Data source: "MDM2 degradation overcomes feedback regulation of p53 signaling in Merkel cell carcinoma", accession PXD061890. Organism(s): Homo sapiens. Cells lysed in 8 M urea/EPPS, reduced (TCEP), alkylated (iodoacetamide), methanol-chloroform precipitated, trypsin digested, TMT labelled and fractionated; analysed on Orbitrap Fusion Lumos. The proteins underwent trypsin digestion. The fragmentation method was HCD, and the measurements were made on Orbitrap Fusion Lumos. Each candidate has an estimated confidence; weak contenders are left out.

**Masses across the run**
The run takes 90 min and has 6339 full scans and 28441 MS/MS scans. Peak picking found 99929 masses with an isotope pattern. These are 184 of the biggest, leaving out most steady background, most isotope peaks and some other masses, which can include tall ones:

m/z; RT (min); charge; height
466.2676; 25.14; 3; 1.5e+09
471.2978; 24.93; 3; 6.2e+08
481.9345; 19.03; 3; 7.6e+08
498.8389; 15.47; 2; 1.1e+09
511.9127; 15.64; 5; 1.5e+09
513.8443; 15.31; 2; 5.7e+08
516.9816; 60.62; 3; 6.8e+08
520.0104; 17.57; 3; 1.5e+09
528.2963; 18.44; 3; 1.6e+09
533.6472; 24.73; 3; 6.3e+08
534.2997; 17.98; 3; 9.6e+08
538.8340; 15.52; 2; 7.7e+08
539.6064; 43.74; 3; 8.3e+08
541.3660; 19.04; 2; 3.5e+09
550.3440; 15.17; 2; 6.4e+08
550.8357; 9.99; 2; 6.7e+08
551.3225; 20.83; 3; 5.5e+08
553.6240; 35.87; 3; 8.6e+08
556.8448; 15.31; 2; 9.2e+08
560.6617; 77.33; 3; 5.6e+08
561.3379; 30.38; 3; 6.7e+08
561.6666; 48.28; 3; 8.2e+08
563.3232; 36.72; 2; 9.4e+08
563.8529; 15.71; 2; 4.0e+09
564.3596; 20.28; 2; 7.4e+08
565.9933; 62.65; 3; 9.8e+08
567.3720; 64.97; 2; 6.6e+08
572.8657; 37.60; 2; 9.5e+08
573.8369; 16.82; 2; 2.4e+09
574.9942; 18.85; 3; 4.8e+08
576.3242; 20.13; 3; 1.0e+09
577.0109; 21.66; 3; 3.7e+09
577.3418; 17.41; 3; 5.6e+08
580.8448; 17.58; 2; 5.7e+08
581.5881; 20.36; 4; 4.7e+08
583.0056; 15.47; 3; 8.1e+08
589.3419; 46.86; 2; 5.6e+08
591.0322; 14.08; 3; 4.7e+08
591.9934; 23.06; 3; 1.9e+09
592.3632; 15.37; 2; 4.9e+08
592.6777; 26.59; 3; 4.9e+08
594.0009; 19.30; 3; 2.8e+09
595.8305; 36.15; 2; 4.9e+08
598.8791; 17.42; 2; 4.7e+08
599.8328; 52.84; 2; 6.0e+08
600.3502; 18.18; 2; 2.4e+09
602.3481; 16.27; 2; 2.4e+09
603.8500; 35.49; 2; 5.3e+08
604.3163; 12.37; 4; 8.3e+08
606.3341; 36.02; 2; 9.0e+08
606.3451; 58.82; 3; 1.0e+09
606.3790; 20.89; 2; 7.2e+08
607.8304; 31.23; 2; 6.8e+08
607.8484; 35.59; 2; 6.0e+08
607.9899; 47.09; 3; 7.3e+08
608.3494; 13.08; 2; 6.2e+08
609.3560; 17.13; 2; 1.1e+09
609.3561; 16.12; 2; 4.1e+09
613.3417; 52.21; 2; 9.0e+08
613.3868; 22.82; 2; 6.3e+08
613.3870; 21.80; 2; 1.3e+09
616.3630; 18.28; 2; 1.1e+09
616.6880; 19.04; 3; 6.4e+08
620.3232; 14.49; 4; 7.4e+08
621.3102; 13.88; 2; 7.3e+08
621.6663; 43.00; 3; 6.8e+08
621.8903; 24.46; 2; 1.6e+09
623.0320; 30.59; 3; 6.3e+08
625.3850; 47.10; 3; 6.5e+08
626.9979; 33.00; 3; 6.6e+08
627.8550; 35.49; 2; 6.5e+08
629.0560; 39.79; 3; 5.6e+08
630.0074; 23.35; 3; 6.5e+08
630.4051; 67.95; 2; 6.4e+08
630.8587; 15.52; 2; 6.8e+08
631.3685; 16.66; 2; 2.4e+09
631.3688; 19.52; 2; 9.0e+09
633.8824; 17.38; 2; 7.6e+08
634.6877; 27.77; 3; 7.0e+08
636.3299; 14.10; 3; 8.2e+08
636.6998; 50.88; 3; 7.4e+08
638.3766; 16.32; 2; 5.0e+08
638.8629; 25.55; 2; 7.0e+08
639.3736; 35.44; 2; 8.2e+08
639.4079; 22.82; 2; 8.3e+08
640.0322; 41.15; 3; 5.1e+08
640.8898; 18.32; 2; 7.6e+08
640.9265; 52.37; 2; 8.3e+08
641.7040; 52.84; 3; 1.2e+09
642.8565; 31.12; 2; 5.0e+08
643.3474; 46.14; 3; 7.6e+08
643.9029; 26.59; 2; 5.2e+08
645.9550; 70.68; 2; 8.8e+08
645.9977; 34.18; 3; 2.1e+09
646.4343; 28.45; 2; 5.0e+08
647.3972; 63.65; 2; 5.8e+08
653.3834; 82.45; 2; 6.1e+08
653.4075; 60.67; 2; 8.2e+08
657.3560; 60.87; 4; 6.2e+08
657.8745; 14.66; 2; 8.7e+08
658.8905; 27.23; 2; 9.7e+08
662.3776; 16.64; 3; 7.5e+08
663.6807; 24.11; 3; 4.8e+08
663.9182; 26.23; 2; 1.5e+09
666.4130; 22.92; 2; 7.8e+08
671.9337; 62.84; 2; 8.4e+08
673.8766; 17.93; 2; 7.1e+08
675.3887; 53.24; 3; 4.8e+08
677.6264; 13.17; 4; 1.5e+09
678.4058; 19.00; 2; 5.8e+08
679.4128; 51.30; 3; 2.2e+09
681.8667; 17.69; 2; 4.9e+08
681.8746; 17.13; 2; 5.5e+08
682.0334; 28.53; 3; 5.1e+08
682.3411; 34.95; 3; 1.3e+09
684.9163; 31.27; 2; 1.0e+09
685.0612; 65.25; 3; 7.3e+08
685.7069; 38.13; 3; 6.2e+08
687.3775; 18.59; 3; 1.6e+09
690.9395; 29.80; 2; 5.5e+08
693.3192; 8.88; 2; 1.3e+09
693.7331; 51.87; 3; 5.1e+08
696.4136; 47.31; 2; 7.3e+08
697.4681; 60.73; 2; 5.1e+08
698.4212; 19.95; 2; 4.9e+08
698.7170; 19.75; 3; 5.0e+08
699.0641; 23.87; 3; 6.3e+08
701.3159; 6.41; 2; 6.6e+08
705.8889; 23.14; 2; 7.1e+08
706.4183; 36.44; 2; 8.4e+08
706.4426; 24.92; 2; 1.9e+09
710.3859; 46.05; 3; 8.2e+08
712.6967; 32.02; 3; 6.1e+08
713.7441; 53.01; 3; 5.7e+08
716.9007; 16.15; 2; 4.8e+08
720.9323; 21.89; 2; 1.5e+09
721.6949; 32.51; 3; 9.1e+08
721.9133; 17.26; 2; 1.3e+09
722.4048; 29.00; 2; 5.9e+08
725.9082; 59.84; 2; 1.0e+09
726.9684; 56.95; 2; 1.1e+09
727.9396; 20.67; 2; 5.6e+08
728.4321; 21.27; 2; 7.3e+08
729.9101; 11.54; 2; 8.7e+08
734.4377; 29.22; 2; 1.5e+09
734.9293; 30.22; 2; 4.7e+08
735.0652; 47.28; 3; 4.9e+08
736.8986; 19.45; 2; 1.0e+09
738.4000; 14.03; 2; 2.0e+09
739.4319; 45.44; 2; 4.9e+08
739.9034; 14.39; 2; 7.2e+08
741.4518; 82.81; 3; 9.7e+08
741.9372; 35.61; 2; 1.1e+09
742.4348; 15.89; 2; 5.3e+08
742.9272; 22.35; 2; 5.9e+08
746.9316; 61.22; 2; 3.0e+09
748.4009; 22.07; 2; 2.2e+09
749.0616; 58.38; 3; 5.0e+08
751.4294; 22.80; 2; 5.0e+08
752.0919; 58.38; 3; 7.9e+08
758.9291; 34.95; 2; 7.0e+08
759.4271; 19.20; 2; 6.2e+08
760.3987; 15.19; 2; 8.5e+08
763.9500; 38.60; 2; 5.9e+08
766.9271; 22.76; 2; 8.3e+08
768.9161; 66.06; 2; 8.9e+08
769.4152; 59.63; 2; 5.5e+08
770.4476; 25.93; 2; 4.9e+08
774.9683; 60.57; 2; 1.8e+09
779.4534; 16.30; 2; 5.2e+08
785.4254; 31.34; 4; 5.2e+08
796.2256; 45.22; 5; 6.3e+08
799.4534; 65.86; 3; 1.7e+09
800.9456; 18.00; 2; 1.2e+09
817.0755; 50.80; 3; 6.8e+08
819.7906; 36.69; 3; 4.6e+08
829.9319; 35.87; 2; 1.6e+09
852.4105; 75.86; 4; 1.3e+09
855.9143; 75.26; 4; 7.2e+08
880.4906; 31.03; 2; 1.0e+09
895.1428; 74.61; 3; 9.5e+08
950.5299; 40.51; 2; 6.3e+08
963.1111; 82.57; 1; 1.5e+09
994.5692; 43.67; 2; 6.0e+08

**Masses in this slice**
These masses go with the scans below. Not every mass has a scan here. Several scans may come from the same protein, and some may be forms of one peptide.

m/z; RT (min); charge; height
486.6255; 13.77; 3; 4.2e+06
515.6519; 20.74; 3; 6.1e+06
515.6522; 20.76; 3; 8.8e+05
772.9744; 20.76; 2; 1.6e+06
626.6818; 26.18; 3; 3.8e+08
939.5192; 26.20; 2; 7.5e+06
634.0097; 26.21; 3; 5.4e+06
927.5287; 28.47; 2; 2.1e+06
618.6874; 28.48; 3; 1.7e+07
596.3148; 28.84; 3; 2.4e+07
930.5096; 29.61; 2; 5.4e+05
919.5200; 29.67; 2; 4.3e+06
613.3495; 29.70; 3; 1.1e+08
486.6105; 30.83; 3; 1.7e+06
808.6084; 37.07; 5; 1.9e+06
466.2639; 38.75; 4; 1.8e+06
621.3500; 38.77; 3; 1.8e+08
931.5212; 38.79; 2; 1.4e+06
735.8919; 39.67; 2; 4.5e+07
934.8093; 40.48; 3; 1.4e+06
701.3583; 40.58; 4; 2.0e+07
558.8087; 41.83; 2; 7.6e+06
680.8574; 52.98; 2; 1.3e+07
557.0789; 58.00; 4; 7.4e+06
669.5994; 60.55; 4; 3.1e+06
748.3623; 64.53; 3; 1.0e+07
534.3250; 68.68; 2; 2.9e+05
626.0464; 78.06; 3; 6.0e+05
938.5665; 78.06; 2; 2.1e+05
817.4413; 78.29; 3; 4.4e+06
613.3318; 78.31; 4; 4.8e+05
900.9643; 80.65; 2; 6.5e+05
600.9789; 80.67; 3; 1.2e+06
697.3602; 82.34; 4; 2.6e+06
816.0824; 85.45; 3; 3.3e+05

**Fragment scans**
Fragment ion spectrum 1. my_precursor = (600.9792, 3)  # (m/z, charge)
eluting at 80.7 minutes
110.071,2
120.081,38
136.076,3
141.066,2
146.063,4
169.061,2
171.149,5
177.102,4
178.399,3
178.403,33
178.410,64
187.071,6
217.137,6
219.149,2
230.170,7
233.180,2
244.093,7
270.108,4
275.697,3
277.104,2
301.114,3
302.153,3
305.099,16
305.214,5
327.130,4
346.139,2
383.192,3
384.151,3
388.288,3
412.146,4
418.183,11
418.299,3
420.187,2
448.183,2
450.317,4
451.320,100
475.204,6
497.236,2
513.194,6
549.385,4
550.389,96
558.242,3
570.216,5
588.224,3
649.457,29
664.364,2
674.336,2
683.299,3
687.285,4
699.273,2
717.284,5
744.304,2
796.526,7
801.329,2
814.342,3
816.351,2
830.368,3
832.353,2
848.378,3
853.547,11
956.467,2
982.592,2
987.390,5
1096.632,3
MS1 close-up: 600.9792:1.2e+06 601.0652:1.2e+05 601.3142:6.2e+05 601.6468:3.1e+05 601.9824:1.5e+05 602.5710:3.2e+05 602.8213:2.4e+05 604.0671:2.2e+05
Fragment annotation:
y1	451.32
y2	550.39
y2++	275.70
y3	649.46
y4	796.53
y5	853.55
y6	982.59
y8	1096.63
b2	305.10
b3	418.18
b4	475.20
b5-H2O	558.24
b6-H2O	687.29
b7-H2O	744.30
b8-H2O	801.33
b10-H2O	987.39
a1	146.06
a2	277.10
internal-EG-H2O	169.06
internal-EG	187.07
internal-EGG	244.09
internal-GGEG	301.11
internal-MLG	302.15
immonium F	120.08
cleaved tag	305.21
Putative peptide: (ac)-MMLGTEGGEGFVVK(tmtpro), 0.99

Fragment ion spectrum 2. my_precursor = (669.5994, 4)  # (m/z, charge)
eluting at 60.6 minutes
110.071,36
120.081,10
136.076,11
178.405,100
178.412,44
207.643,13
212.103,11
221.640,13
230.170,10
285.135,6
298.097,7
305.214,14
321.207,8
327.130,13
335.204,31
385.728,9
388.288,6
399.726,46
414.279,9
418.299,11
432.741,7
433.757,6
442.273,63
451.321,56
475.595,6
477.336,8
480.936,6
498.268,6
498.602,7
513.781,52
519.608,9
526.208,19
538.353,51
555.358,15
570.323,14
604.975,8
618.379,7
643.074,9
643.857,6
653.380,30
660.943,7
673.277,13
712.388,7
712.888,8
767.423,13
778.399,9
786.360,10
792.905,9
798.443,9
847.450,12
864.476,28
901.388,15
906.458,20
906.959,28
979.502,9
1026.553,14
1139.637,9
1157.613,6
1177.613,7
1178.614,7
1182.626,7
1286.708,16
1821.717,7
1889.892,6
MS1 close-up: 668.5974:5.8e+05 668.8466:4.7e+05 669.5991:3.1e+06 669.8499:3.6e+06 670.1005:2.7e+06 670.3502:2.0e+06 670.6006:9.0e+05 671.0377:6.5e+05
Fragment annotation:
y1	451.32
y2	538.35
y3	653.38
y4	767.42
y5	864.48
y5++	432.74
y6	979.50
b1	442.27
b1++	221.64
b2	555.36
b3++	335.20
b4	798.44
b4++	399.73
b6	1026.55
b6++	513.78
b7	1139.64
b7++	570.32
b8	1286.71
b8++	643.86
b9++	712.39
b12++	906.46
y5-NH3	847.45
a1	414.28
internal-PN	212.10
internal-FH	285.14
internal-HC(cam)	298.10
internal-DPN	327.13
internal-HC(cam)ID	526.21
immonium H	110.07
immonium F	120.08
cleaved tag	305.21
b9++ 13C	712.89
b12++ 13C	906.96
Putative peptide: (tmtpro)-HLNEIDLFHC(cam)IDPNDSK(tmtpro), 0.99

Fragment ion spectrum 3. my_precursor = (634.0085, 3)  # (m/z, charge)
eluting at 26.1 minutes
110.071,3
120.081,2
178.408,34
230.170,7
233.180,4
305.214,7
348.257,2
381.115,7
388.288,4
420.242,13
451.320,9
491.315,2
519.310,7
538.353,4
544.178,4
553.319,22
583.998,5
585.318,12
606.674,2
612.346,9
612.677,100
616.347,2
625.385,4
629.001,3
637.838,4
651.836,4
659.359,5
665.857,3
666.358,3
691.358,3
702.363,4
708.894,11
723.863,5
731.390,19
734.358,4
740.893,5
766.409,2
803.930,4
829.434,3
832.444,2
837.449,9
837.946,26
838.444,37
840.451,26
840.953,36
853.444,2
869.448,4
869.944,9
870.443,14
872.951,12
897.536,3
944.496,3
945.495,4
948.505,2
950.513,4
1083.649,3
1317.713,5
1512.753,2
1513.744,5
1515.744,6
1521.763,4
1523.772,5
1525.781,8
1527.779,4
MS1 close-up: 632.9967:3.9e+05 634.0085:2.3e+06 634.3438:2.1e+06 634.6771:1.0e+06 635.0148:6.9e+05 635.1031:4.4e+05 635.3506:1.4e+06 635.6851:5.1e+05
Fragment annotation:
y1	451.32
y7++	585.32
y9++	691.36
y10++	740.89
b1	420.24
b2	519.31
b4	731.39
b9++	651.84
y5-CH4SO	897.54
y7-CH4SO++	553.32
y9-CH4SO	1317.71
y9-CH4SO++	659.36
y10-CH4SO++	708.89
a2	491.32
prec-CH4SO+++	612.68
prec++	950.51
immonium H	110.07
cleaved tag	305.21
Putative peptide: (tmtpro)-DVPDHAVLEM(ox)K(tmtpro) with a sodium ion in place of a proton (+21.982 Da) (unlocalised), 0.35

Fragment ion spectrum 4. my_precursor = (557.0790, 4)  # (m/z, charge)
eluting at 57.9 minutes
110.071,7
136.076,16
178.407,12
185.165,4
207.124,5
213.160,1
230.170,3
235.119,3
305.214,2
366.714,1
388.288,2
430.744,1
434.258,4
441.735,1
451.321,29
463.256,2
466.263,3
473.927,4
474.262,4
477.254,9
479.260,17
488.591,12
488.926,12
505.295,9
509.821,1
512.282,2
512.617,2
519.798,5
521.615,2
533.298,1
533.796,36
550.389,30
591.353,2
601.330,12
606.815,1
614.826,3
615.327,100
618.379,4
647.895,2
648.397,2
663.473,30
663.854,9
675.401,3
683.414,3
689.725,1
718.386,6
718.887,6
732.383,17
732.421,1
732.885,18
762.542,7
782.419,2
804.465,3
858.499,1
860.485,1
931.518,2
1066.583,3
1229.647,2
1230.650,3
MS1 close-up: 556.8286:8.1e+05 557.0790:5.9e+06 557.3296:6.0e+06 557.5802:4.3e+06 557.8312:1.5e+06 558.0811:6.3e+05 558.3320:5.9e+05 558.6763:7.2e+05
Fragment annotation: -
Putative peptide: no confident match

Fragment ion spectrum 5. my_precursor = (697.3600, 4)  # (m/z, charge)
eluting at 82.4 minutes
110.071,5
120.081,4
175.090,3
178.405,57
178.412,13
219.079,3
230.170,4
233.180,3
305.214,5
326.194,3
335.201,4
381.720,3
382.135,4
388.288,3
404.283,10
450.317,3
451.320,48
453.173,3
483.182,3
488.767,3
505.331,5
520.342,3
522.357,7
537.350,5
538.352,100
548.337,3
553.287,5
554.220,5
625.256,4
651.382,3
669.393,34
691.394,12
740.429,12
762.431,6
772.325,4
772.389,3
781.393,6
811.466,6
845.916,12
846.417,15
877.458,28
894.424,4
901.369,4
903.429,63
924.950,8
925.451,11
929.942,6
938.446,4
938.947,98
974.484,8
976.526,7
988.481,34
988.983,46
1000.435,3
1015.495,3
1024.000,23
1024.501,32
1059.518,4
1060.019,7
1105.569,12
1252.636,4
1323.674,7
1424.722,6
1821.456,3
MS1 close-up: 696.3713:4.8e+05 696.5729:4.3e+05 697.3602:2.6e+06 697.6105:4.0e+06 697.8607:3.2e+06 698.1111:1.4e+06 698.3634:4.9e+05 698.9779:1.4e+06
Fragment annotation:
y1	451.32
y2	538.35
y3	669.39
y3++	335.20
y4	740.43
y5	811.47
b1	404.28
b2	505.33
b4	691.39
b5	762.43
b6	877.46
b7	976.53
b8	1105.57
b9	1252.64
b10	1323.67
b11	1424.72
b12++	781.39
b13++	845.92
b14++	903.43
b15++	938.95
b16++	988.48
b17++	1024.00
b18++	1059.52
y2-H2O	520.34
y3-H2O	651.38
y3-H2O++	326.19
b12-H2O++	772.39
b14-H2O++	894.42
b15-H2O++	929.94
internal-MS	219.08
internal-HED	382.14
internal-HEDA	453.17
internal-THED	483.18
immonium H	110.07
immonium F	120.08
cleaved tag	305.21
b13++ 13C	846.42
b16++ 13C	988.98
b17++ 13C	1024.50
b18++ 13C	1060.02
Putative peptide: (tmtpro)-VTGEADVEFATHEDAVAAMSK(tmtpro), 0.98

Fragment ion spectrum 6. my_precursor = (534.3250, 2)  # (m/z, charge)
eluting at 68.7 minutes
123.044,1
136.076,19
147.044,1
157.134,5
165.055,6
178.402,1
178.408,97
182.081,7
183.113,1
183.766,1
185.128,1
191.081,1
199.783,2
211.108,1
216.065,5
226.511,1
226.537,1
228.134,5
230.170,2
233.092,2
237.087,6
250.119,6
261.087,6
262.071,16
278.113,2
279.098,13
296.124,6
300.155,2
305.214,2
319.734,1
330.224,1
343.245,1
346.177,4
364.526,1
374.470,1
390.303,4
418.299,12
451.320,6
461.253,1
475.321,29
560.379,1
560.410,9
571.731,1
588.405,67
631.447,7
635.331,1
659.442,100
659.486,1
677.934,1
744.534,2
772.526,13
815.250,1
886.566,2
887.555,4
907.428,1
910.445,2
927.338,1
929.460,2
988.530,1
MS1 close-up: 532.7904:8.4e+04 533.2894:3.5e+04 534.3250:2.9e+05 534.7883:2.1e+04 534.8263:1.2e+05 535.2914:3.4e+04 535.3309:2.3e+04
Fragment annotation:
y1	182.08
y2	296.12
b1	418.30
b3	588.41
b5	772.53
b6	886.57
y2-H2O	278.11
y2-NH3	279.10
a1	390.30
a3	560.41
a5	744.53
immonium Y	136.08
cleaved tag	305.21
Putative peptide: (tmtpro)-IAVLANY, 0.50

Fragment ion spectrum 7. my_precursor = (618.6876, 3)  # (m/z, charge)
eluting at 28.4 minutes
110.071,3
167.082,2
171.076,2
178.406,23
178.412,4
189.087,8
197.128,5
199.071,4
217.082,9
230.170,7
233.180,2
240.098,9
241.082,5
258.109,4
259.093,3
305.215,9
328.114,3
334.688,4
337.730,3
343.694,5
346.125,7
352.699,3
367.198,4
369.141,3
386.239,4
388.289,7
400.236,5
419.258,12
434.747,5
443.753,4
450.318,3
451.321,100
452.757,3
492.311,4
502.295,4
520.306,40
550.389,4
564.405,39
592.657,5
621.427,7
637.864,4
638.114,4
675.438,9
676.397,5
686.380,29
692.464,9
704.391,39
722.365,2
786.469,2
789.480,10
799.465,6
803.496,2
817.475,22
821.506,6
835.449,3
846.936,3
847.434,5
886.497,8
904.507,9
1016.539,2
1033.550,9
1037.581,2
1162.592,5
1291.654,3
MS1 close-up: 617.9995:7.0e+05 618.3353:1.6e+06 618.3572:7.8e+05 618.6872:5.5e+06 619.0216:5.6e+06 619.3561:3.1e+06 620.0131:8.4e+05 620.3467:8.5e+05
Fragment annotation:
y1	451.32
y2	564.41
y3	692.46
y4	821.51
y6	1037.58
b1	419.26
b2	520.31
b4	704.39
b5	817.48
b6	904.51
b7	1033.55
b8	1162.59
y3-NH3	675.44
y4-H2O	803.50
b2-H2O	502.30
b4-H2O	686.38
b5-H2O	799.47
b6-H2O	886.50
a2	492.31
a4	676.40
a5	789.48
internal-SE-CO	189.09
internal-SE-H2O	199.07
internal-SE	217.08
internal-EQ-H2O	240.10
internal-EE-H2O	241.08
internal-EQ	258.11
internal-EE	259.09
internal-SEE-H2O	328.11
internal-SEE	346.13
cleaved tag	305.22
Putative peptide: (tmtpro)-NTPSISEEQIK(tmtpro), 0.99

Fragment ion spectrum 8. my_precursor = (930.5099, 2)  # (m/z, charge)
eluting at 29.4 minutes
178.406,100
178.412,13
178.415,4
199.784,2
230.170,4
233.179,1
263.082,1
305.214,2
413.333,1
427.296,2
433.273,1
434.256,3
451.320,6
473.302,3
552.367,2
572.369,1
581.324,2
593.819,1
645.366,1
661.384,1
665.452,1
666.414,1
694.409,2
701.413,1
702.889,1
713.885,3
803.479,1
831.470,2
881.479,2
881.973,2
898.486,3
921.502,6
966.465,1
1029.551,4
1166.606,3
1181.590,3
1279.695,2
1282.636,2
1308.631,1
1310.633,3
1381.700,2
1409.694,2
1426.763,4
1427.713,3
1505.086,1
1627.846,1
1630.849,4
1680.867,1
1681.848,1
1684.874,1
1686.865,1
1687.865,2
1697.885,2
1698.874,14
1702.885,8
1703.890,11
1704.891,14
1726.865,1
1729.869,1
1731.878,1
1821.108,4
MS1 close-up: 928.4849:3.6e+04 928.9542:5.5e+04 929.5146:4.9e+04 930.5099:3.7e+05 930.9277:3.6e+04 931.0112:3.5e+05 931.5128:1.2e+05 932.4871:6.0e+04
Fragment annotation:
y1	451.32
y6	1029.55
y7	1166.61
y8	1279.70
y9	1426.76
y9++	713.89
b1	434.26
b2	581.32
b3	694.41
b4	831.47
b7	1181.59
b8	1310.63
b9	1409.69
a3	666.41
a4	803.48
a8	1282.64
a9	1381.70
prec-H2O++	921.50
cleaved tag	305.21
Putative peptide: (tmtpro)-EFLHAQEEVK(tmtpro) and a sodium ion in place of a proton (+21.982 Da), position not fixed by the fragments, 0.90

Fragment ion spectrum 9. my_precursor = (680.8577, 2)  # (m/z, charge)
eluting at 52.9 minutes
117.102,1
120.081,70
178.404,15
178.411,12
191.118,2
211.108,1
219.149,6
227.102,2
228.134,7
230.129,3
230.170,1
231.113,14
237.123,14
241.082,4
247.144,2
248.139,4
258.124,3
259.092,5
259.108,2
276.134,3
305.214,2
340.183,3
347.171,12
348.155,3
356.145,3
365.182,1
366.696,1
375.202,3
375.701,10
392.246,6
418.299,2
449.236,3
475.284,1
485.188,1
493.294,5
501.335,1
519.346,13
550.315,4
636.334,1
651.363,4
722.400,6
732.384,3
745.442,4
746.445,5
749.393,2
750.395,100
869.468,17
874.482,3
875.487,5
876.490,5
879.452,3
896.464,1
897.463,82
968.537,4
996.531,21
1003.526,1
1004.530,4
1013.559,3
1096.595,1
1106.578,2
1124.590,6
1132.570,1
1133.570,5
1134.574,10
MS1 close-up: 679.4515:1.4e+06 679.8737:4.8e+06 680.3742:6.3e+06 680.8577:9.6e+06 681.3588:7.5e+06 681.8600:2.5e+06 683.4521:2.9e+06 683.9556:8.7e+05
Fragment annotation:
y2	237.12
y3	365.18
b1	392.25
b2	493.29
b3	550.32
b5	750.40
b6	897.46
b7	996.53
b8	1124.59
y3-H2O	347.17
y3-NH3	348.16
b2-H2O	475.28
b5-H2O	732.38
b6-H2O	879.45
b8-H2O	1106.58
a5	722.40
a6	869.47
a7	968.54
a8	1096.60
internal-FV-CO	219.15
internal-VQ	228.13
internal-FV	247.14
internal-QF-CO	248.14
internal-QF	276.13
internal-FVQ	375.20
immonium F	120.08
cleaved tag	305.21
Putative peptide: (tmtpro)-STGEAFVQFA, 0.99

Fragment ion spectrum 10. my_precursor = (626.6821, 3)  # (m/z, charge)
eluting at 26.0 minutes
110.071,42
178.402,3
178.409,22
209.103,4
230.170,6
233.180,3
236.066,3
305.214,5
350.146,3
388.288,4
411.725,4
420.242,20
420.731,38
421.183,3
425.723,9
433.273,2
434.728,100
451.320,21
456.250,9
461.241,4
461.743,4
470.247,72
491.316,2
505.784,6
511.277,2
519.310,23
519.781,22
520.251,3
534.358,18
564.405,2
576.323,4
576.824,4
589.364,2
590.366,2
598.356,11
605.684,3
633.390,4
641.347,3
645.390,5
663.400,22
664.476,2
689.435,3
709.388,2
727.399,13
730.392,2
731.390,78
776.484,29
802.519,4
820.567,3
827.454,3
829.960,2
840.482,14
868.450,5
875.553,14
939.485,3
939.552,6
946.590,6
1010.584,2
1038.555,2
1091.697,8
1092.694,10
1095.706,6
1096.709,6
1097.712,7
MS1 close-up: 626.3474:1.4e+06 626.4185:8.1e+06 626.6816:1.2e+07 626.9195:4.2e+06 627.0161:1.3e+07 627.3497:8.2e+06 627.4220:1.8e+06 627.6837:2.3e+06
Fragment annotation:
y1	451.32
y2	598.36
y3	727.40
y4	840.48
y5	939.55
y6	1010.58
b1	420.24
b2	519.31
b4	731.39
b5	868.45
b5++	434.73
b6	939.49
b6++	470.25
b7	1038.56
b7++	519.78
b8++	576.32
y2-CH4SO	534.36
y3-CH4SO	663.40
y3-H2O	709.39
y4-CH4SO	776.48
y5-CH4SO	875.55
y6-CH4SO	946.59
b5-H2O++	425.72
b6-H2O++	461.24
a2	491.32
internal-HA	209.10
internal-PDH	350.15
internal-PDHA	421.18
internal-PDHAV	520.25
immonium H	110.07
cleaved tag	305.21
b6-H2O++ 13C	461.74
b8++ 13C	576.82
Putative peptide: (tmtpro)-DVPDHAVLEM(ox)K(tmtpro), 0.99

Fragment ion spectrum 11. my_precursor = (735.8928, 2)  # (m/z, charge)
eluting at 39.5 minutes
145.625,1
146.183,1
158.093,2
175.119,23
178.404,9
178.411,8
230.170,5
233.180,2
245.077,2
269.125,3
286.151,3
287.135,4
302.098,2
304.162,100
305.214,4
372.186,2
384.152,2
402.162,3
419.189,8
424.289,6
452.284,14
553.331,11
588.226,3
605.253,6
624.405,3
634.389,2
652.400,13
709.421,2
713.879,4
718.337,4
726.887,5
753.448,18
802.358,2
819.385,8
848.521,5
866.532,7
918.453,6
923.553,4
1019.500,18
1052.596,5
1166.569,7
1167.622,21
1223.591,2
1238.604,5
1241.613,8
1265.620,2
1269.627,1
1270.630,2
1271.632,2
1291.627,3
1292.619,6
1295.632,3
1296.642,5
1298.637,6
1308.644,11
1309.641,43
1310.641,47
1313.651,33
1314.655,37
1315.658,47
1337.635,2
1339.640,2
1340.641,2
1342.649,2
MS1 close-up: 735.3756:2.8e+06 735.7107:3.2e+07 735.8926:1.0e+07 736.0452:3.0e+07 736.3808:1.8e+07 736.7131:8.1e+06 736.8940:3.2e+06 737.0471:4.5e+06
Fragment annotation:
y1	175.12
y2	304.16
y3	419.19
y5	605.25
y6	718.34
y7	819.39
y8	918.45
y9	1019.50
b1	452.28
b2	553.33
b3	652.40
b4	753.45
b5	866.53
b6	923.55
b7	1052.60
b8	1167.62
y1-NH3	158.09
y2-H2O	286.15
y2-NH3	287.14
y3-NH3	402.16
y5-NH3	588.23
y7-NH3	802.36
b3-H2O	634.39
b5-H2O	848.52
a1	424.29
a3	624.41
prec-H2O++	726.89
internal-ED	245.08
internal-GED	302.10
cleaved tag	305.21
Putative peptide: (tmtpro)-FTVTIGEDER, 0.99

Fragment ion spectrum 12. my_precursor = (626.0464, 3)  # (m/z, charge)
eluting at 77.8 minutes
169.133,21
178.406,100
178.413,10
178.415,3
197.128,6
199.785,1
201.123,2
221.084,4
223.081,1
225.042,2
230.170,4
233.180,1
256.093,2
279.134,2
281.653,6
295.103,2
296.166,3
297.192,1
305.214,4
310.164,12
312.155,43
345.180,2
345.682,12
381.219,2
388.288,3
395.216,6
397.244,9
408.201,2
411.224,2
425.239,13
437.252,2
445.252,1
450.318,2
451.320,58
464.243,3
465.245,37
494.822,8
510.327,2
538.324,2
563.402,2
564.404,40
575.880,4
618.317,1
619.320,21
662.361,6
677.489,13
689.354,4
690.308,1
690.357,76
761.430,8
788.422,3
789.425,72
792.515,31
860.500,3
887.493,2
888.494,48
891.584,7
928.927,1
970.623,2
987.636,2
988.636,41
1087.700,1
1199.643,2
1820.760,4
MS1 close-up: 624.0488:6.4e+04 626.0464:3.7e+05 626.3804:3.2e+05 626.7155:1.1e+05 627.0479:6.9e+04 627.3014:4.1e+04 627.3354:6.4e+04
Fragment annotation:
y1	451.32
y2	564.40
y3	677.49
y4	792.52
y5	891.58
y6	988.64
y6++	494.82
y7	1087.70
b1	465.25
b3	619.32
b4	690.36
b5	789.43
b6	888.49
b9	1199.64
y6-H2O	970.62
a1	437.25
a4	662.36
a5	761.43
a6	860.50
internal-VP-CO	169.13
internal-VP	197.13
internal-PVD	312.16
internal-VPVD	411.22
internal-PVDL	425.24
internal-PVDLL	538.32
cleaved tag	305.21
Putative peptide: (tmtpro)-C(cam)PGAVVPVDLLK(tmtpro), 0.99

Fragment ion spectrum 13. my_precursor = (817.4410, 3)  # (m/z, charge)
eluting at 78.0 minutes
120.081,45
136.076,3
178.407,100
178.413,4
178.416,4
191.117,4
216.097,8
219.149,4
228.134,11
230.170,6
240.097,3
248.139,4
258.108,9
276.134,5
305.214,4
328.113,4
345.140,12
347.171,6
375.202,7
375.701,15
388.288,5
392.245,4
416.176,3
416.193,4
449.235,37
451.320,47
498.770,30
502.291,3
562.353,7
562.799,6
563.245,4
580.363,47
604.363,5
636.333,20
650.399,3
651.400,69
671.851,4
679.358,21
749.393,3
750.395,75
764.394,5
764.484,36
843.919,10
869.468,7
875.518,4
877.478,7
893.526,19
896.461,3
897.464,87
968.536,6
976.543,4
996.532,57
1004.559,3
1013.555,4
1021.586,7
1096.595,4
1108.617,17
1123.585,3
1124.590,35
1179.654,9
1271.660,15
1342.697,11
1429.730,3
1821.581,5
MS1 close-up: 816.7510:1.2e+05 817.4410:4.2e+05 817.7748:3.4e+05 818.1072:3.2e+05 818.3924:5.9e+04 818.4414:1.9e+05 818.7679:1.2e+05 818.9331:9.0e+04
Compared with scan 9, the neutral mass is about 1089.60 Da heavier. Recurring here: that scan's b1, b5, b6, b7 and b8.
Fragment annotation:
y1	451.32
y2	580.36
y3	651.40
y4	764.48
y5	893.53
y6	1021.59
y7	1108.62
y8	1179.65
b1	392.25
b4	679.36
b5	750.40
b6	897.46
b7	996.53
b8	1124.59
b9	1271.66
b10	1342.70
b11	1429.73
y2-H2O	562.35
y5-H2O	875.52
y6-NH3	1004.56
y6-H2O++	502.29
y13-H2O++	877.48
a6	869.47
a7	968.54
a8	1096.60
internal-SQ	216.10
internal-VQ	228.13
internal-QE-H2O	240.10
internal-QF-CO	248.14
internal-QE	258.11
internal-QF	276.13
internal-SQE	345.14
internal-QFA	347.17
internal-FVQ	375.20
internal-ASQE	416.18
immonium F	120.08
cleaved tag	305.21
Putative peptide: (tmtpro)-STGEAFVQFASQEIAEK(tmtpro), 0.99

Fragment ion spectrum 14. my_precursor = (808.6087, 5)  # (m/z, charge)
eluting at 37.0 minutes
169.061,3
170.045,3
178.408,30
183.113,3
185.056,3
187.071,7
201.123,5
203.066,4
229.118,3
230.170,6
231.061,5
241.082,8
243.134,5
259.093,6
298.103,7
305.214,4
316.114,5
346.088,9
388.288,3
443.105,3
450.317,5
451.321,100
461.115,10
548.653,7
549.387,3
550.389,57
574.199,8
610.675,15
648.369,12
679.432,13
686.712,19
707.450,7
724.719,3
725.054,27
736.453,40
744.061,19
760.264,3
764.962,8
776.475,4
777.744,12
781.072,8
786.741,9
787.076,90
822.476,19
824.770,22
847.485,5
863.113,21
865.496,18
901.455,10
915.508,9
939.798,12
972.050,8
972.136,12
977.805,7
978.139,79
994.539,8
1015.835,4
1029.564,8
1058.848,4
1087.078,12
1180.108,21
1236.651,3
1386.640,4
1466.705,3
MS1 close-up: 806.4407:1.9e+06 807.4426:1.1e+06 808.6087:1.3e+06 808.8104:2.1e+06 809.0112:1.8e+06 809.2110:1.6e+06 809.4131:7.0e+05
Fragment annotation:
y1	451.32
y2	550.39
y3	679.43
y4	736.45
y5	865.50
y6	994.54
b4++	707.45
b5++	764.96
b6++	822.48
b6+++	548.65
b8++	915.51
b8+++	610.68
b9++	972.05
b9+++	648.37
b10++	1029.56
b10+++	686.71
b11++	1087.08
b11+++	725.05
b12+++	744.06
b13++	1180.11
b13+++	787.08
b14++	1236.65
b14+++	824.77
b15+++	863.11
b16+++	901.46
b17+++	939.80
b18++	1466.71
b18+++	978.14
b19+++	1015.84
b20+++	1058.85
y5-H2O	847.49
internal-GE-H2O	169.06
internal-GE	187.07
internal-ID-CO	201.12
internal-DD-CO	203.07
internal-ID	229.12
internal-DD	231.06
internal-EE-H2O	241.08
internal-EI	243.13
internal-EE	259.09
internal-EEG-H2O	298.10
internal-EEG	316.11
internal-DDD	346.09
internal-DDDD	461.12
cleaved tag	305.21
Putative peptide: (tmtpro)-K(tmtpro)K(tmtpro)EDDDGEIDDGEIDDDDLEEGEVK(tmtpro), 0.99

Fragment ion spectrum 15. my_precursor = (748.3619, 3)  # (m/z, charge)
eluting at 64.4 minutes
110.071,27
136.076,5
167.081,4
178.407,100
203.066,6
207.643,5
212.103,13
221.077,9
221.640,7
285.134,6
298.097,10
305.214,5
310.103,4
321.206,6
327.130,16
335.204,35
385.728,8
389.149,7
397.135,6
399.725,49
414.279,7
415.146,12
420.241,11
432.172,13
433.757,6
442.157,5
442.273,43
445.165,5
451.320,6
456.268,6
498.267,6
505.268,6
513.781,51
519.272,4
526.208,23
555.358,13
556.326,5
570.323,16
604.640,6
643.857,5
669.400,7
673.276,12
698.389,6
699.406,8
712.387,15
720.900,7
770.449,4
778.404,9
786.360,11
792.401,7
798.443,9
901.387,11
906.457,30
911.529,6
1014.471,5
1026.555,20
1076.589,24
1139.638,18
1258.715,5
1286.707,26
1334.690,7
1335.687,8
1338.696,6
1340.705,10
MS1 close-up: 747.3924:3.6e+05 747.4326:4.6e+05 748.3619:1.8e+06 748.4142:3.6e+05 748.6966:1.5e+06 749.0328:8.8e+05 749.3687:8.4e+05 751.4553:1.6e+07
Against scan 2, the neutral mass is about 432.30 Da lighter. The peaks in common include that scan's b6, b6++, b7, b7++, b8, b8++, b9++ and b12++. Shifted by that mass: scan 2's y3 to 221.08 (y2 here), y5 to 432.17 (y4 here).
Fragment annotation:
y2	221.08
y4	432.17
b1	442.27
b1++	221.64
b2	555.36
b3	669.40
b3++	335.20
b4	798.44
b4++	399.73
b5	911.53
b5++	456.27
b6	1026.56
b6++	513.78
b7	1139.64
b7++	570.32
b8	1286.71
b8++	643.86
b9++	712.39
b10++	792.40
b12++	906.46
y2-H2O	203.07
y4-NH3	415.15
b6-NH3++	505.27
a1	414.28
a4	770.45
a8	1258.72
internal-PN	212.10
internal-FH	285.13
internal-HC(cam)	298.10
internal-DPN	327.13
internal-C(cam)ID	389.15
internal-DPND	442.16
internal-FHC(cam)	445.17
internal-HC(cam)ID	526.21
immonium H	110.07
cleaved tag	305.21
Putative peptide: (tmtpro)-HLNEIDLFHC(cam)IDPNDS, 0.99

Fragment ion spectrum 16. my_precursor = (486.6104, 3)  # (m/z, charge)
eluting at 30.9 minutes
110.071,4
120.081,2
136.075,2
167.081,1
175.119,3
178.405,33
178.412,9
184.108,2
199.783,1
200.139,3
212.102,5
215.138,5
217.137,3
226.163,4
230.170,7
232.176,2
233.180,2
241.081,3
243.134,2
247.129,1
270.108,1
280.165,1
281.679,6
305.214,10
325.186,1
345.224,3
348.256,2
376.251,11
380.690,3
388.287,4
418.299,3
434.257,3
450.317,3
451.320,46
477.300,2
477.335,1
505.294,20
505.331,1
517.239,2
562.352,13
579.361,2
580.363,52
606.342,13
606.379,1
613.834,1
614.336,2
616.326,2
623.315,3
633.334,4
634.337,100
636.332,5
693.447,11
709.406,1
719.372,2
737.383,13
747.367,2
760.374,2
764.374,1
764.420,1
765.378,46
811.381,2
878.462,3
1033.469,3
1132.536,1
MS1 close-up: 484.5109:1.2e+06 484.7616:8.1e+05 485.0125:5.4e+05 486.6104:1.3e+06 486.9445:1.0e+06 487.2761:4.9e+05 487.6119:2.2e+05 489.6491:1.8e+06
Fragment annotation:
y1	451.32
y1++	226.16
y2	580.36
y3	693.45
b1	376.25
b2	505.29
b3	634.34
b4	765.38
b5	878.46
y2-H2O	562.35
y2-H2O++	281.68
b3-H2O	616.33
b4-H2O	747.37
a1	348.26
a2	477.30
a3	606.34
a4	737.38
internal-LE-CO	215.14
internal-LE	243.13
cleaved tag	305.21
Putative peptide: (tmtpro)-AEEMLEK(tmtpro), 0.90

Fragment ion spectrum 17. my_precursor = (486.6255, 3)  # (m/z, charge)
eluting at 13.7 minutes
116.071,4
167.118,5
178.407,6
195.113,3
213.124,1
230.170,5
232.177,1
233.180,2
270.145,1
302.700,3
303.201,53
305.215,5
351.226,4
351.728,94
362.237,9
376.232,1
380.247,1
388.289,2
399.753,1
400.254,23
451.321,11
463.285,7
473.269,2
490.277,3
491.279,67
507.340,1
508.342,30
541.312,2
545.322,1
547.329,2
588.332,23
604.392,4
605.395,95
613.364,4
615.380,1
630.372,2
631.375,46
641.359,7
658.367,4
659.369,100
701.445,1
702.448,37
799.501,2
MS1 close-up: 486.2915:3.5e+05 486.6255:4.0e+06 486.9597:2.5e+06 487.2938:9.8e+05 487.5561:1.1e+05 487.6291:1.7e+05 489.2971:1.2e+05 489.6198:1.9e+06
Fragment annotation:
y1	451.32
y2	508.34
y3	605.40
y3++	303.20
y4	702.45
y4++	351.73
y5	799.50
y5++	400.25
b1	362.24
b2	491.28
b3	588.33
b4	659.37
b2-H2O	473.27
b4-H2O	641.36
a2	463.29
a4	631.38
internal-PP-CO	167.12
internal-PP	195.11
cleaved tag	305.22
Putative peptide: (tmtpro)-GEPAPPPGK(tmtpro), 0.99

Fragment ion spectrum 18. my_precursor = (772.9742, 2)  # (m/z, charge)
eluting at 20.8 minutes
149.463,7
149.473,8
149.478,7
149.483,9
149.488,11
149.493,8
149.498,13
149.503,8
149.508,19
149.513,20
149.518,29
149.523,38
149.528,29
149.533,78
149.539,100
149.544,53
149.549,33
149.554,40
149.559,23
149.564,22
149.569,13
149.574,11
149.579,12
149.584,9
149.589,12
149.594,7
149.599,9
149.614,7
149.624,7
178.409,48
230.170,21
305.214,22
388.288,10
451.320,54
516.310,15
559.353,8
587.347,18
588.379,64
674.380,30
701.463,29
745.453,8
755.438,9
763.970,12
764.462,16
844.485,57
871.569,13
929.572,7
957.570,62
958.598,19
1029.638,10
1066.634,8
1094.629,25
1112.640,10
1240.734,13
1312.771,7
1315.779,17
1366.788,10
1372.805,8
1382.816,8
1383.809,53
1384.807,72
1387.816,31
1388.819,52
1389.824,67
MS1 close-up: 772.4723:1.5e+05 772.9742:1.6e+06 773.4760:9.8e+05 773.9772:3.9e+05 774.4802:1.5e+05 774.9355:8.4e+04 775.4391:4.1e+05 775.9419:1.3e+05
Fragment annotation:
y1	451.32
y2	588.38
y3	701.46
y5	871.57
y6	958.60
y7	1029.64
b2	516.31
b3	587.35
b4	674.38
b6	844.49
b7	957.57
b8	1094.63
b5-H2O	755.44
a3	559.35
a7	929.57
a8	1066.63
prec-H2O++	763.97
prec-NH3++	764.46
cleaved tag	305.21
Putative peptide: (tmtpro)-PNASVALHK(tmtpro), 0.99

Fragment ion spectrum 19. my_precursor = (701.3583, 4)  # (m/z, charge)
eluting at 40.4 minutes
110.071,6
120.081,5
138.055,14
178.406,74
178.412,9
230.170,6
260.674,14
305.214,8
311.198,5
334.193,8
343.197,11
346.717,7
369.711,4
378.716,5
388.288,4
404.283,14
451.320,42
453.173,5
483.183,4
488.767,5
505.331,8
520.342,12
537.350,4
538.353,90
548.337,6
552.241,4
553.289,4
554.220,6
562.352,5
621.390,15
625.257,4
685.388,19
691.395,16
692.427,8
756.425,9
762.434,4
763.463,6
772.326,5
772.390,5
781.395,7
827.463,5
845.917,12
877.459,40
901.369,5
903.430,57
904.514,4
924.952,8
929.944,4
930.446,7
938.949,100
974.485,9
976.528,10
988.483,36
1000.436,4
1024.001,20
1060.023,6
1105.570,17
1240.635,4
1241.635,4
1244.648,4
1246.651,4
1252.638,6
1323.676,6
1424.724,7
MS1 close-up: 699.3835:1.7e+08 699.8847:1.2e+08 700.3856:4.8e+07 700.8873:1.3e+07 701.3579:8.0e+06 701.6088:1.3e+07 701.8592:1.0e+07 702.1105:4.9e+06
Compared with scan 5, this peptide measures about 15.99 Da heavier. The peaks in common include that scan's b12++, b13++, b14++, b15++, b16++, b17++, y1 and y2. Shifted by that mass, divided by the ion's charge: that scan's y3 to 685.39, y3++ to 343.20, y4 to 756.43, y5 to 827.46.
Fragment annotation:
y1	451.32
y2	538.35
y3	685.39
y3++	343.20
y4	756.43
y4++	378.72
y5	827.46
y9	1241.64
b1	404.28
b2	505.33
b3	562.35
b4	691.40
b5	762.43
b6	877.46
b7	976.53
b8	1105.57
b9	1252.64
b10	1323.68
b11	1424.72
b12++	781.40
b13++	845.92
b14++	903.43
b15++	938.95
b16++	988.48
b17++	1024.00
y2-H2O	520.34
y2-H2O++	260.67
y3-CH4SO	621.39
y3-CH4SO++	311.20
y3-H2O++	334.19
y4-CH4SO	692.43
y4-CH4SO++	346.72
y4-H2O++	369.71
y5-CH4SO	763.46
b12-H2O++	772.39
b15-H2O++	929.94
internal-HEDA	453.17
internal-THED	483.18
immonium H	110.07
immonium F	120.08
cleaved tag	305.21
b15-H2O++ 13C	930.45
Putative peptide: (tmtpro)-VTGEADVEFATHEDAVAAM(ox)SK(tmtpro), 0.99

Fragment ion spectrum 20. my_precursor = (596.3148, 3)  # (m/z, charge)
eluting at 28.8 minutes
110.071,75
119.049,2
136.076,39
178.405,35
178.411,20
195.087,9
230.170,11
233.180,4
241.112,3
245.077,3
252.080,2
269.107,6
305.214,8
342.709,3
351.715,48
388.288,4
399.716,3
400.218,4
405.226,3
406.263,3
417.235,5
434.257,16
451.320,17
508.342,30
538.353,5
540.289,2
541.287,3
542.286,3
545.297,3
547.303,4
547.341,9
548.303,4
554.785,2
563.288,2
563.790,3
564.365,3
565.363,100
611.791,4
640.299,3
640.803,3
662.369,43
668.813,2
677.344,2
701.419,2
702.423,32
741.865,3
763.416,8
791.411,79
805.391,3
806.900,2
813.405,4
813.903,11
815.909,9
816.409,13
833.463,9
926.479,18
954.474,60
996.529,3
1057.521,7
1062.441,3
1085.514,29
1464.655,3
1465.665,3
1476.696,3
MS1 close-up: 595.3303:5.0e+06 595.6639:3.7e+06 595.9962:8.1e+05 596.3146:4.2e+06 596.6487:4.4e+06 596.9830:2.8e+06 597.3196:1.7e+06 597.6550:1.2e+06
Fragment annotation:
y1	451.32
y2	508.34
y3	565.36
y4	702.42
y4++	351.72
y5	833.46
y5++	417.24
y6	996.53
y7++	563.29
y9++	677.34
b1	434.26
b2	547.34
b3	662.37
b4	791.41
b5	954.47
b6	1085.51
b7++	611.79
b8++	640.30
b9++	668.81
a1	406.26
a4	763.42
a5	926.48
a6	1057.52
internal-HG	195.09
internal-MH-CO	241.11
internal-DE	245.08
internal-MH	269.11
immonium H	110.07
immonium Y	136.08
cleaved tag	305.21
y7++ 13C	563.79
b8++ 13C	640.80
Putative peptide: (tmtpro)-ELDEYMHGGK(tmtpro), 0.99

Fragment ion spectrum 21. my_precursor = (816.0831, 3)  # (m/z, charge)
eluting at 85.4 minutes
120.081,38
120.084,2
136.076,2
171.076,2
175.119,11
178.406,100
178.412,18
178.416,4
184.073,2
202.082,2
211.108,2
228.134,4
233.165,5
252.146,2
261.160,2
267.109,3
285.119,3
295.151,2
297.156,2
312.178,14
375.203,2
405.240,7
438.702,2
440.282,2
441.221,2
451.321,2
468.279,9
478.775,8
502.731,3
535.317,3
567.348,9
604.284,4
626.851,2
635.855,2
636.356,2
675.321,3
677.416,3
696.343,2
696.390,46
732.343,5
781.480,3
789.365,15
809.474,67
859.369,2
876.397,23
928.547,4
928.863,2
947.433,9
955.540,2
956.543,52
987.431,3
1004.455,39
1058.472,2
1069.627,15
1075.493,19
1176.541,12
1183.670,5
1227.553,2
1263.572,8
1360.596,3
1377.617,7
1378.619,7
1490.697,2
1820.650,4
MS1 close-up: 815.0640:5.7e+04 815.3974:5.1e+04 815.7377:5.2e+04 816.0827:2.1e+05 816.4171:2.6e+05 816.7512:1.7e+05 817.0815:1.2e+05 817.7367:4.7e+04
Fragment annotation:
y1	175.12
y2	312.18
y3	441.22
y4	604.28
y5	675.32
y6	732.34
y7	789.37
y8	876.40
y8++	438.70
y9	947.43
y10	1004.46
y10++	502.73
y11	1075.49
y12	1176.54
y13	1263.57
y14	1377.62
y15	1490.70
b1	468.28
b2	567.35
b3	696.39
b4	809.47
b5	956.54
b6	1069.63
b7	1183.67
y2-NH3	295.15
y8-NH3	859.37
y10-NH3	987.43
y11-NH3	1058.47
y14-NH3	1360.60
a1	440.28
a4	781.48
a5	928.55
internal-NS-H2O	184.07
internal-NS	202.08
internal-LN	228.13
internal-LF-CO	233.17
internal-LF	261.16
internal-EH	267.11
internal-FLN	375.20
immonium F	120.08
immonium Y	136.08
y14 13C	1378.62
Putative peptide: (tmtpro)-YVELFLNSTAGASGGAYEHR, 0.99

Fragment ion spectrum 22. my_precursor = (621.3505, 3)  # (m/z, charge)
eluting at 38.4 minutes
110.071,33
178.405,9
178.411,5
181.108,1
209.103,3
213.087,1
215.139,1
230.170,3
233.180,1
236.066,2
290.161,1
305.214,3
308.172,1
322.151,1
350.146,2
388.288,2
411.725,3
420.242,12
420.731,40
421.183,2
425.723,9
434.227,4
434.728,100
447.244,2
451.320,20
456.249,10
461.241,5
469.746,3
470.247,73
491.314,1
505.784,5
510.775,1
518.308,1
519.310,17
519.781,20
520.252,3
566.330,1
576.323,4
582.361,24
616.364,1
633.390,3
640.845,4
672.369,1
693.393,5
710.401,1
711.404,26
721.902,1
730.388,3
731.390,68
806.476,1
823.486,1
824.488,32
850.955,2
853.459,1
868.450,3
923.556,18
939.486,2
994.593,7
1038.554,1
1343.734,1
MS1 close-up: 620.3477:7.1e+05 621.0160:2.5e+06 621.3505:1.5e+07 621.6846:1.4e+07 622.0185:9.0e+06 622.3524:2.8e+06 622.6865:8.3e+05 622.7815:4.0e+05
Against scan 10, the neutral mass is about 15.99 Da lighter. Shared peaks include that scan's b5, b5++, b6, b6++, b7, b7++, b8++ and y1. Shifted by that mass: scan 10's y2 to 582.36, y3 to 711.40, y4 to 824.49, y5 to 923.56, y6 to 994.59.
Fragment annotation:
y1	451.32
y2	582.36
y3	711.40
y4	824.49
y5	923.56
y6	994.59
y7++	566.33
y9	1343.73
y9++	672.37
y10++	721.90
b1	420.24
b2	519.31
b3	616.36
b4	731.39
b5	868.45
b5++	434.73
b6	939.49
b6++	470.25
b7	1038.55
b7++	519.78
b8++	576.32
b9++	640.85
y3-H2O	693.39
y4-H2O	806.48
b5-H2O++	425.72
b6-H2O++	461.24
b7-H2O++	510.78
a2	491.31
internal-HA-CO	181.11
internal-HA	209.10
internal-PD	213.09
internal-HAV	308.17
internal-PDH	350.15
internal-PDHA	421.18
internal-PDHAV	520.25
immonium H	110.07
cleaved tag	305.21
Putative peptide: (tmtpro)-DVPDHAVLEMK(tmtpro), 0.99

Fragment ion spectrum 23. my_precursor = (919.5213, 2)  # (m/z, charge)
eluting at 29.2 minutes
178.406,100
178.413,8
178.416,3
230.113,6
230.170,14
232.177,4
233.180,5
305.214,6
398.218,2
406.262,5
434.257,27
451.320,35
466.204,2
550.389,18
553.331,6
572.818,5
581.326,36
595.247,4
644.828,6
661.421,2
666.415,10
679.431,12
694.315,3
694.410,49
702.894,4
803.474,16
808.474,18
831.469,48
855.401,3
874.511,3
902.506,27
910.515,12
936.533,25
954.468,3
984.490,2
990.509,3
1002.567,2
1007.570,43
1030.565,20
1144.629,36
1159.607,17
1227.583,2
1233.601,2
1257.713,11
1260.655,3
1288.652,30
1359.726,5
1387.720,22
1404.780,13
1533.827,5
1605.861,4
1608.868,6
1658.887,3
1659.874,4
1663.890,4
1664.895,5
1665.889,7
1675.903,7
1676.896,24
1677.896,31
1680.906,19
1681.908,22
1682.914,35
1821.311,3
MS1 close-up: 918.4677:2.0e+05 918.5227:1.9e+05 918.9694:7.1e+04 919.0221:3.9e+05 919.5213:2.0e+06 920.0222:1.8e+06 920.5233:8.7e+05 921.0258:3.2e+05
Relative to scan 8, the neutral mass is about 21.98 Da lighter. Shared peaks include scan 8's b1, b2, b3, b4 and y1. Shifted by that mass: that scan's b7 to 1159.61, b8 to 1288.65, b9 to 1387.72, y6 to 1007.57, y7 to 1144.63.
Fragment annotation:
y1	451.32
y2	550.39
y3	679.43
y4	808.47
y5	936.53
y6	1007.57
y7	1144.63
y7++	572.82
y8	1257.71
y9	1404.78
y9++	702.89
b1	434.26
b2	581.33
b3	694.41
b4	831.47
b5	902.51
b6	1030.57
b7	1159.61
b8	1288.65
b8++	644.83
b9	1387.72
y3-H2O	661.42
a1	406.26
a2	553.33
a3	666.42
a4	803.47
a5	874.51
a6	1002.57
a8	1260.66
a9	1359.73
prec-H2O++	910.52
internal-FLH	398.22
internal-HAQE	466.20
cleaved tag	305.21
Putative peptide: (tmtpro)-EFLHAQEEVK(tmtpro), 0.99

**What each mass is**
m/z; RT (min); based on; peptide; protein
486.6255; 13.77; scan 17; (tmtpro)-GEPAPPPGK(tmtpro); ZC3H18
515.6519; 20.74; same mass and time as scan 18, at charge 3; (tmtpro)-PNASVALHK(tmtpro); PSMC4
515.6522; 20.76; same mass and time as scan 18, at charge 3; (tmtpro)-PNASVALHK(tmtpro); PSMC4
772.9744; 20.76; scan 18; (tmtpro)-PNASVALHK(tmtpro); PSMC4
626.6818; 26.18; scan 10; (tmtpro)-DVPDHAVLEM(ox)K(tmtpro); HNRNPUL1
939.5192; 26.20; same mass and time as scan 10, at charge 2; (tmtpro)-DVPDHAVLEM(ox)K(tmtpro); HNRNPUL1
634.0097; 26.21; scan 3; (tmtpro)-DVPDHAVLEM(ox)K(tmtpro) and a sodium ion in place of a proton (+21.982 Da), position not fixed by the fragments (only a guess); HNRNPUL1, if the peptide is right
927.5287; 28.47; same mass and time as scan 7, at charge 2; (tmtpro)-NTPSISEEQIK(tmtpro); PHAX
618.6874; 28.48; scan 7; (tmtpro)-NTPSISEEQIK(tmtpro); PHAX
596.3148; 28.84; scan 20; (tmtpro)-ELDEYMHGGK(tmtpro); PHAX
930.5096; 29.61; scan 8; (tmtpro)-EFLHAQEEVK(tmtpro) with a sodium ion in place of a proton (+21.982 Da); the site is not settled; PSMC4
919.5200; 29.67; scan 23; (tmtpro)-EFLHAQEEVK(tmtpro); PSMC4
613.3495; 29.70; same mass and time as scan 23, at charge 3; (tmtpro)-EFLHAQEEVK(tmtpro); PSMC4
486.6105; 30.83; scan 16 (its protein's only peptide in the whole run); (tmtpro)-AEEMLEK(tmtpro); TTC39A (rests on one peptide)
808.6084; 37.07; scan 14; (tmtpro)-K(tmtpro)K(tmtpro)EDDDGEIDDGEIDDDDLEEGEVK(tmtpro); ZC3H18
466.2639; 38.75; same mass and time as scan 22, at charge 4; (tmtpro)-DVPDHAVLEMK(tmtpro); HNRNPUL1
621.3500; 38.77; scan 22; (tmtpro)-DVPDHAVLEMK(tmtpro); HNRNPUL1
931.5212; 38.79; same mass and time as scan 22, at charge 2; (tmtpro)-DVPDHAVLEMK(tmtpro); HNRNPUL1
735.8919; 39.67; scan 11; (tmtpro)-FTVTIGEDER; ZC3H18
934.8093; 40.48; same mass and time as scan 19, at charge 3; (tmtpro)-VTGEADVEFATHEDAVAAM(ox)SK(tmtpro); HNRNPH1
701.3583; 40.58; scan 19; (tmtpro)-VTGEADVEFATHEDAVAAM(ox)SK(tmtpro); HNRNPH1
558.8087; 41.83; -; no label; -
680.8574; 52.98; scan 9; (tmtpro)-STGEAFVQFA; HNRNPH1 (or a close relative)
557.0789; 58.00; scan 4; no label; -
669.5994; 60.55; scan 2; (tmtpro)-HLNEIDLFHC(cam)IDPNDSK(tmtpro); PTGES3
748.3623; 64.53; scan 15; (tmtpro)-HLNEIDLFHC(cam)IDPNDS; PTGES3
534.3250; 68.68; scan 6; (tmtpro)-IAVLANY (only a guess); -
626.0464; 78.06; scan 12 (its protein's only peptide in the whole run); (tmtpro)-C(cam)PGAVVPVDLLK(tmtpro); FAM120C (rests on one peptide)
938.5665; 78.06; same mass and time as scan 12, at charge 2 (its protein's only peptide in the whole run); (tmtpro)-C(cam)PGAVVPVDLLK(tmtpro); FAM120C (rests on one peptide)
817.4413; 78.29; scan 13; (tmtpro)-STGEAFVQFASQEIAEK(tmtpro); HNRNPH1 (or a close relative)
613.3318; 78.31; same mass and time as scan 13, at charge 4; (tmtpro)-STGEAFVQFASQEIAEK(tmtpro); HNRNPH1 (or a close relative)
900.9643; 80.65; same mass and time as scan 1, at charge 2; (ac)-MMLGTEGGEGFVVK(tmtpro); HNRNPH1
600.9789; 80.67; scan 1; (ac)-MMLGTEGGEGFVVK(tmtpro); HNRNPH1
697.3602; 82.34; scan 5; (tmtpro)-VTGEADVEFATHEDAVAAMSK(tmtpro); HNRNPH1
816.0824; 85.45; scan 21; (tmtpro)-YVELFLNSTAGASGGAYEHR; HNRNPH1

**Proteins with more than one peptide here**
- Scans 1, 5, 9, 13, 19 and 21: 5 peptides of Heterogeneous nuclear ribonucleoprotein H (HNRNPH1, P31943). These scans cover residues 1-14, 151-167, 327-347 and 356-375 of its 449 residues. 2 of the peptides could also come from a close relative.
- Scans 2 and 15: 2 peptides of Prostaglandin E synthase 3 (PTGES3, Q15185). These scans cover residues 49-65 of its 160 residues.
- Scans 7 and 20: 2 peptides of Phosphorylated adapter RNA export protein (PHAX, Q9H814). These scans cover residues 174-183 and 295-305 of its 394 residues.
- Scans 8, 18 and 23: 2 peptides of 26S proteasome regulatory subunit 6B (PSMC4, P43686). These scans cover residues 71-80 and 126-134 of its 418 residues.
- Scans 11, 14 and 17: 3 peptides of Zinc finger CCCH domain-containing protein 18 (ZC3H18, Q86VM9). These scans cover residues 187-211, 330-339 and 623-631 of its 953 residues.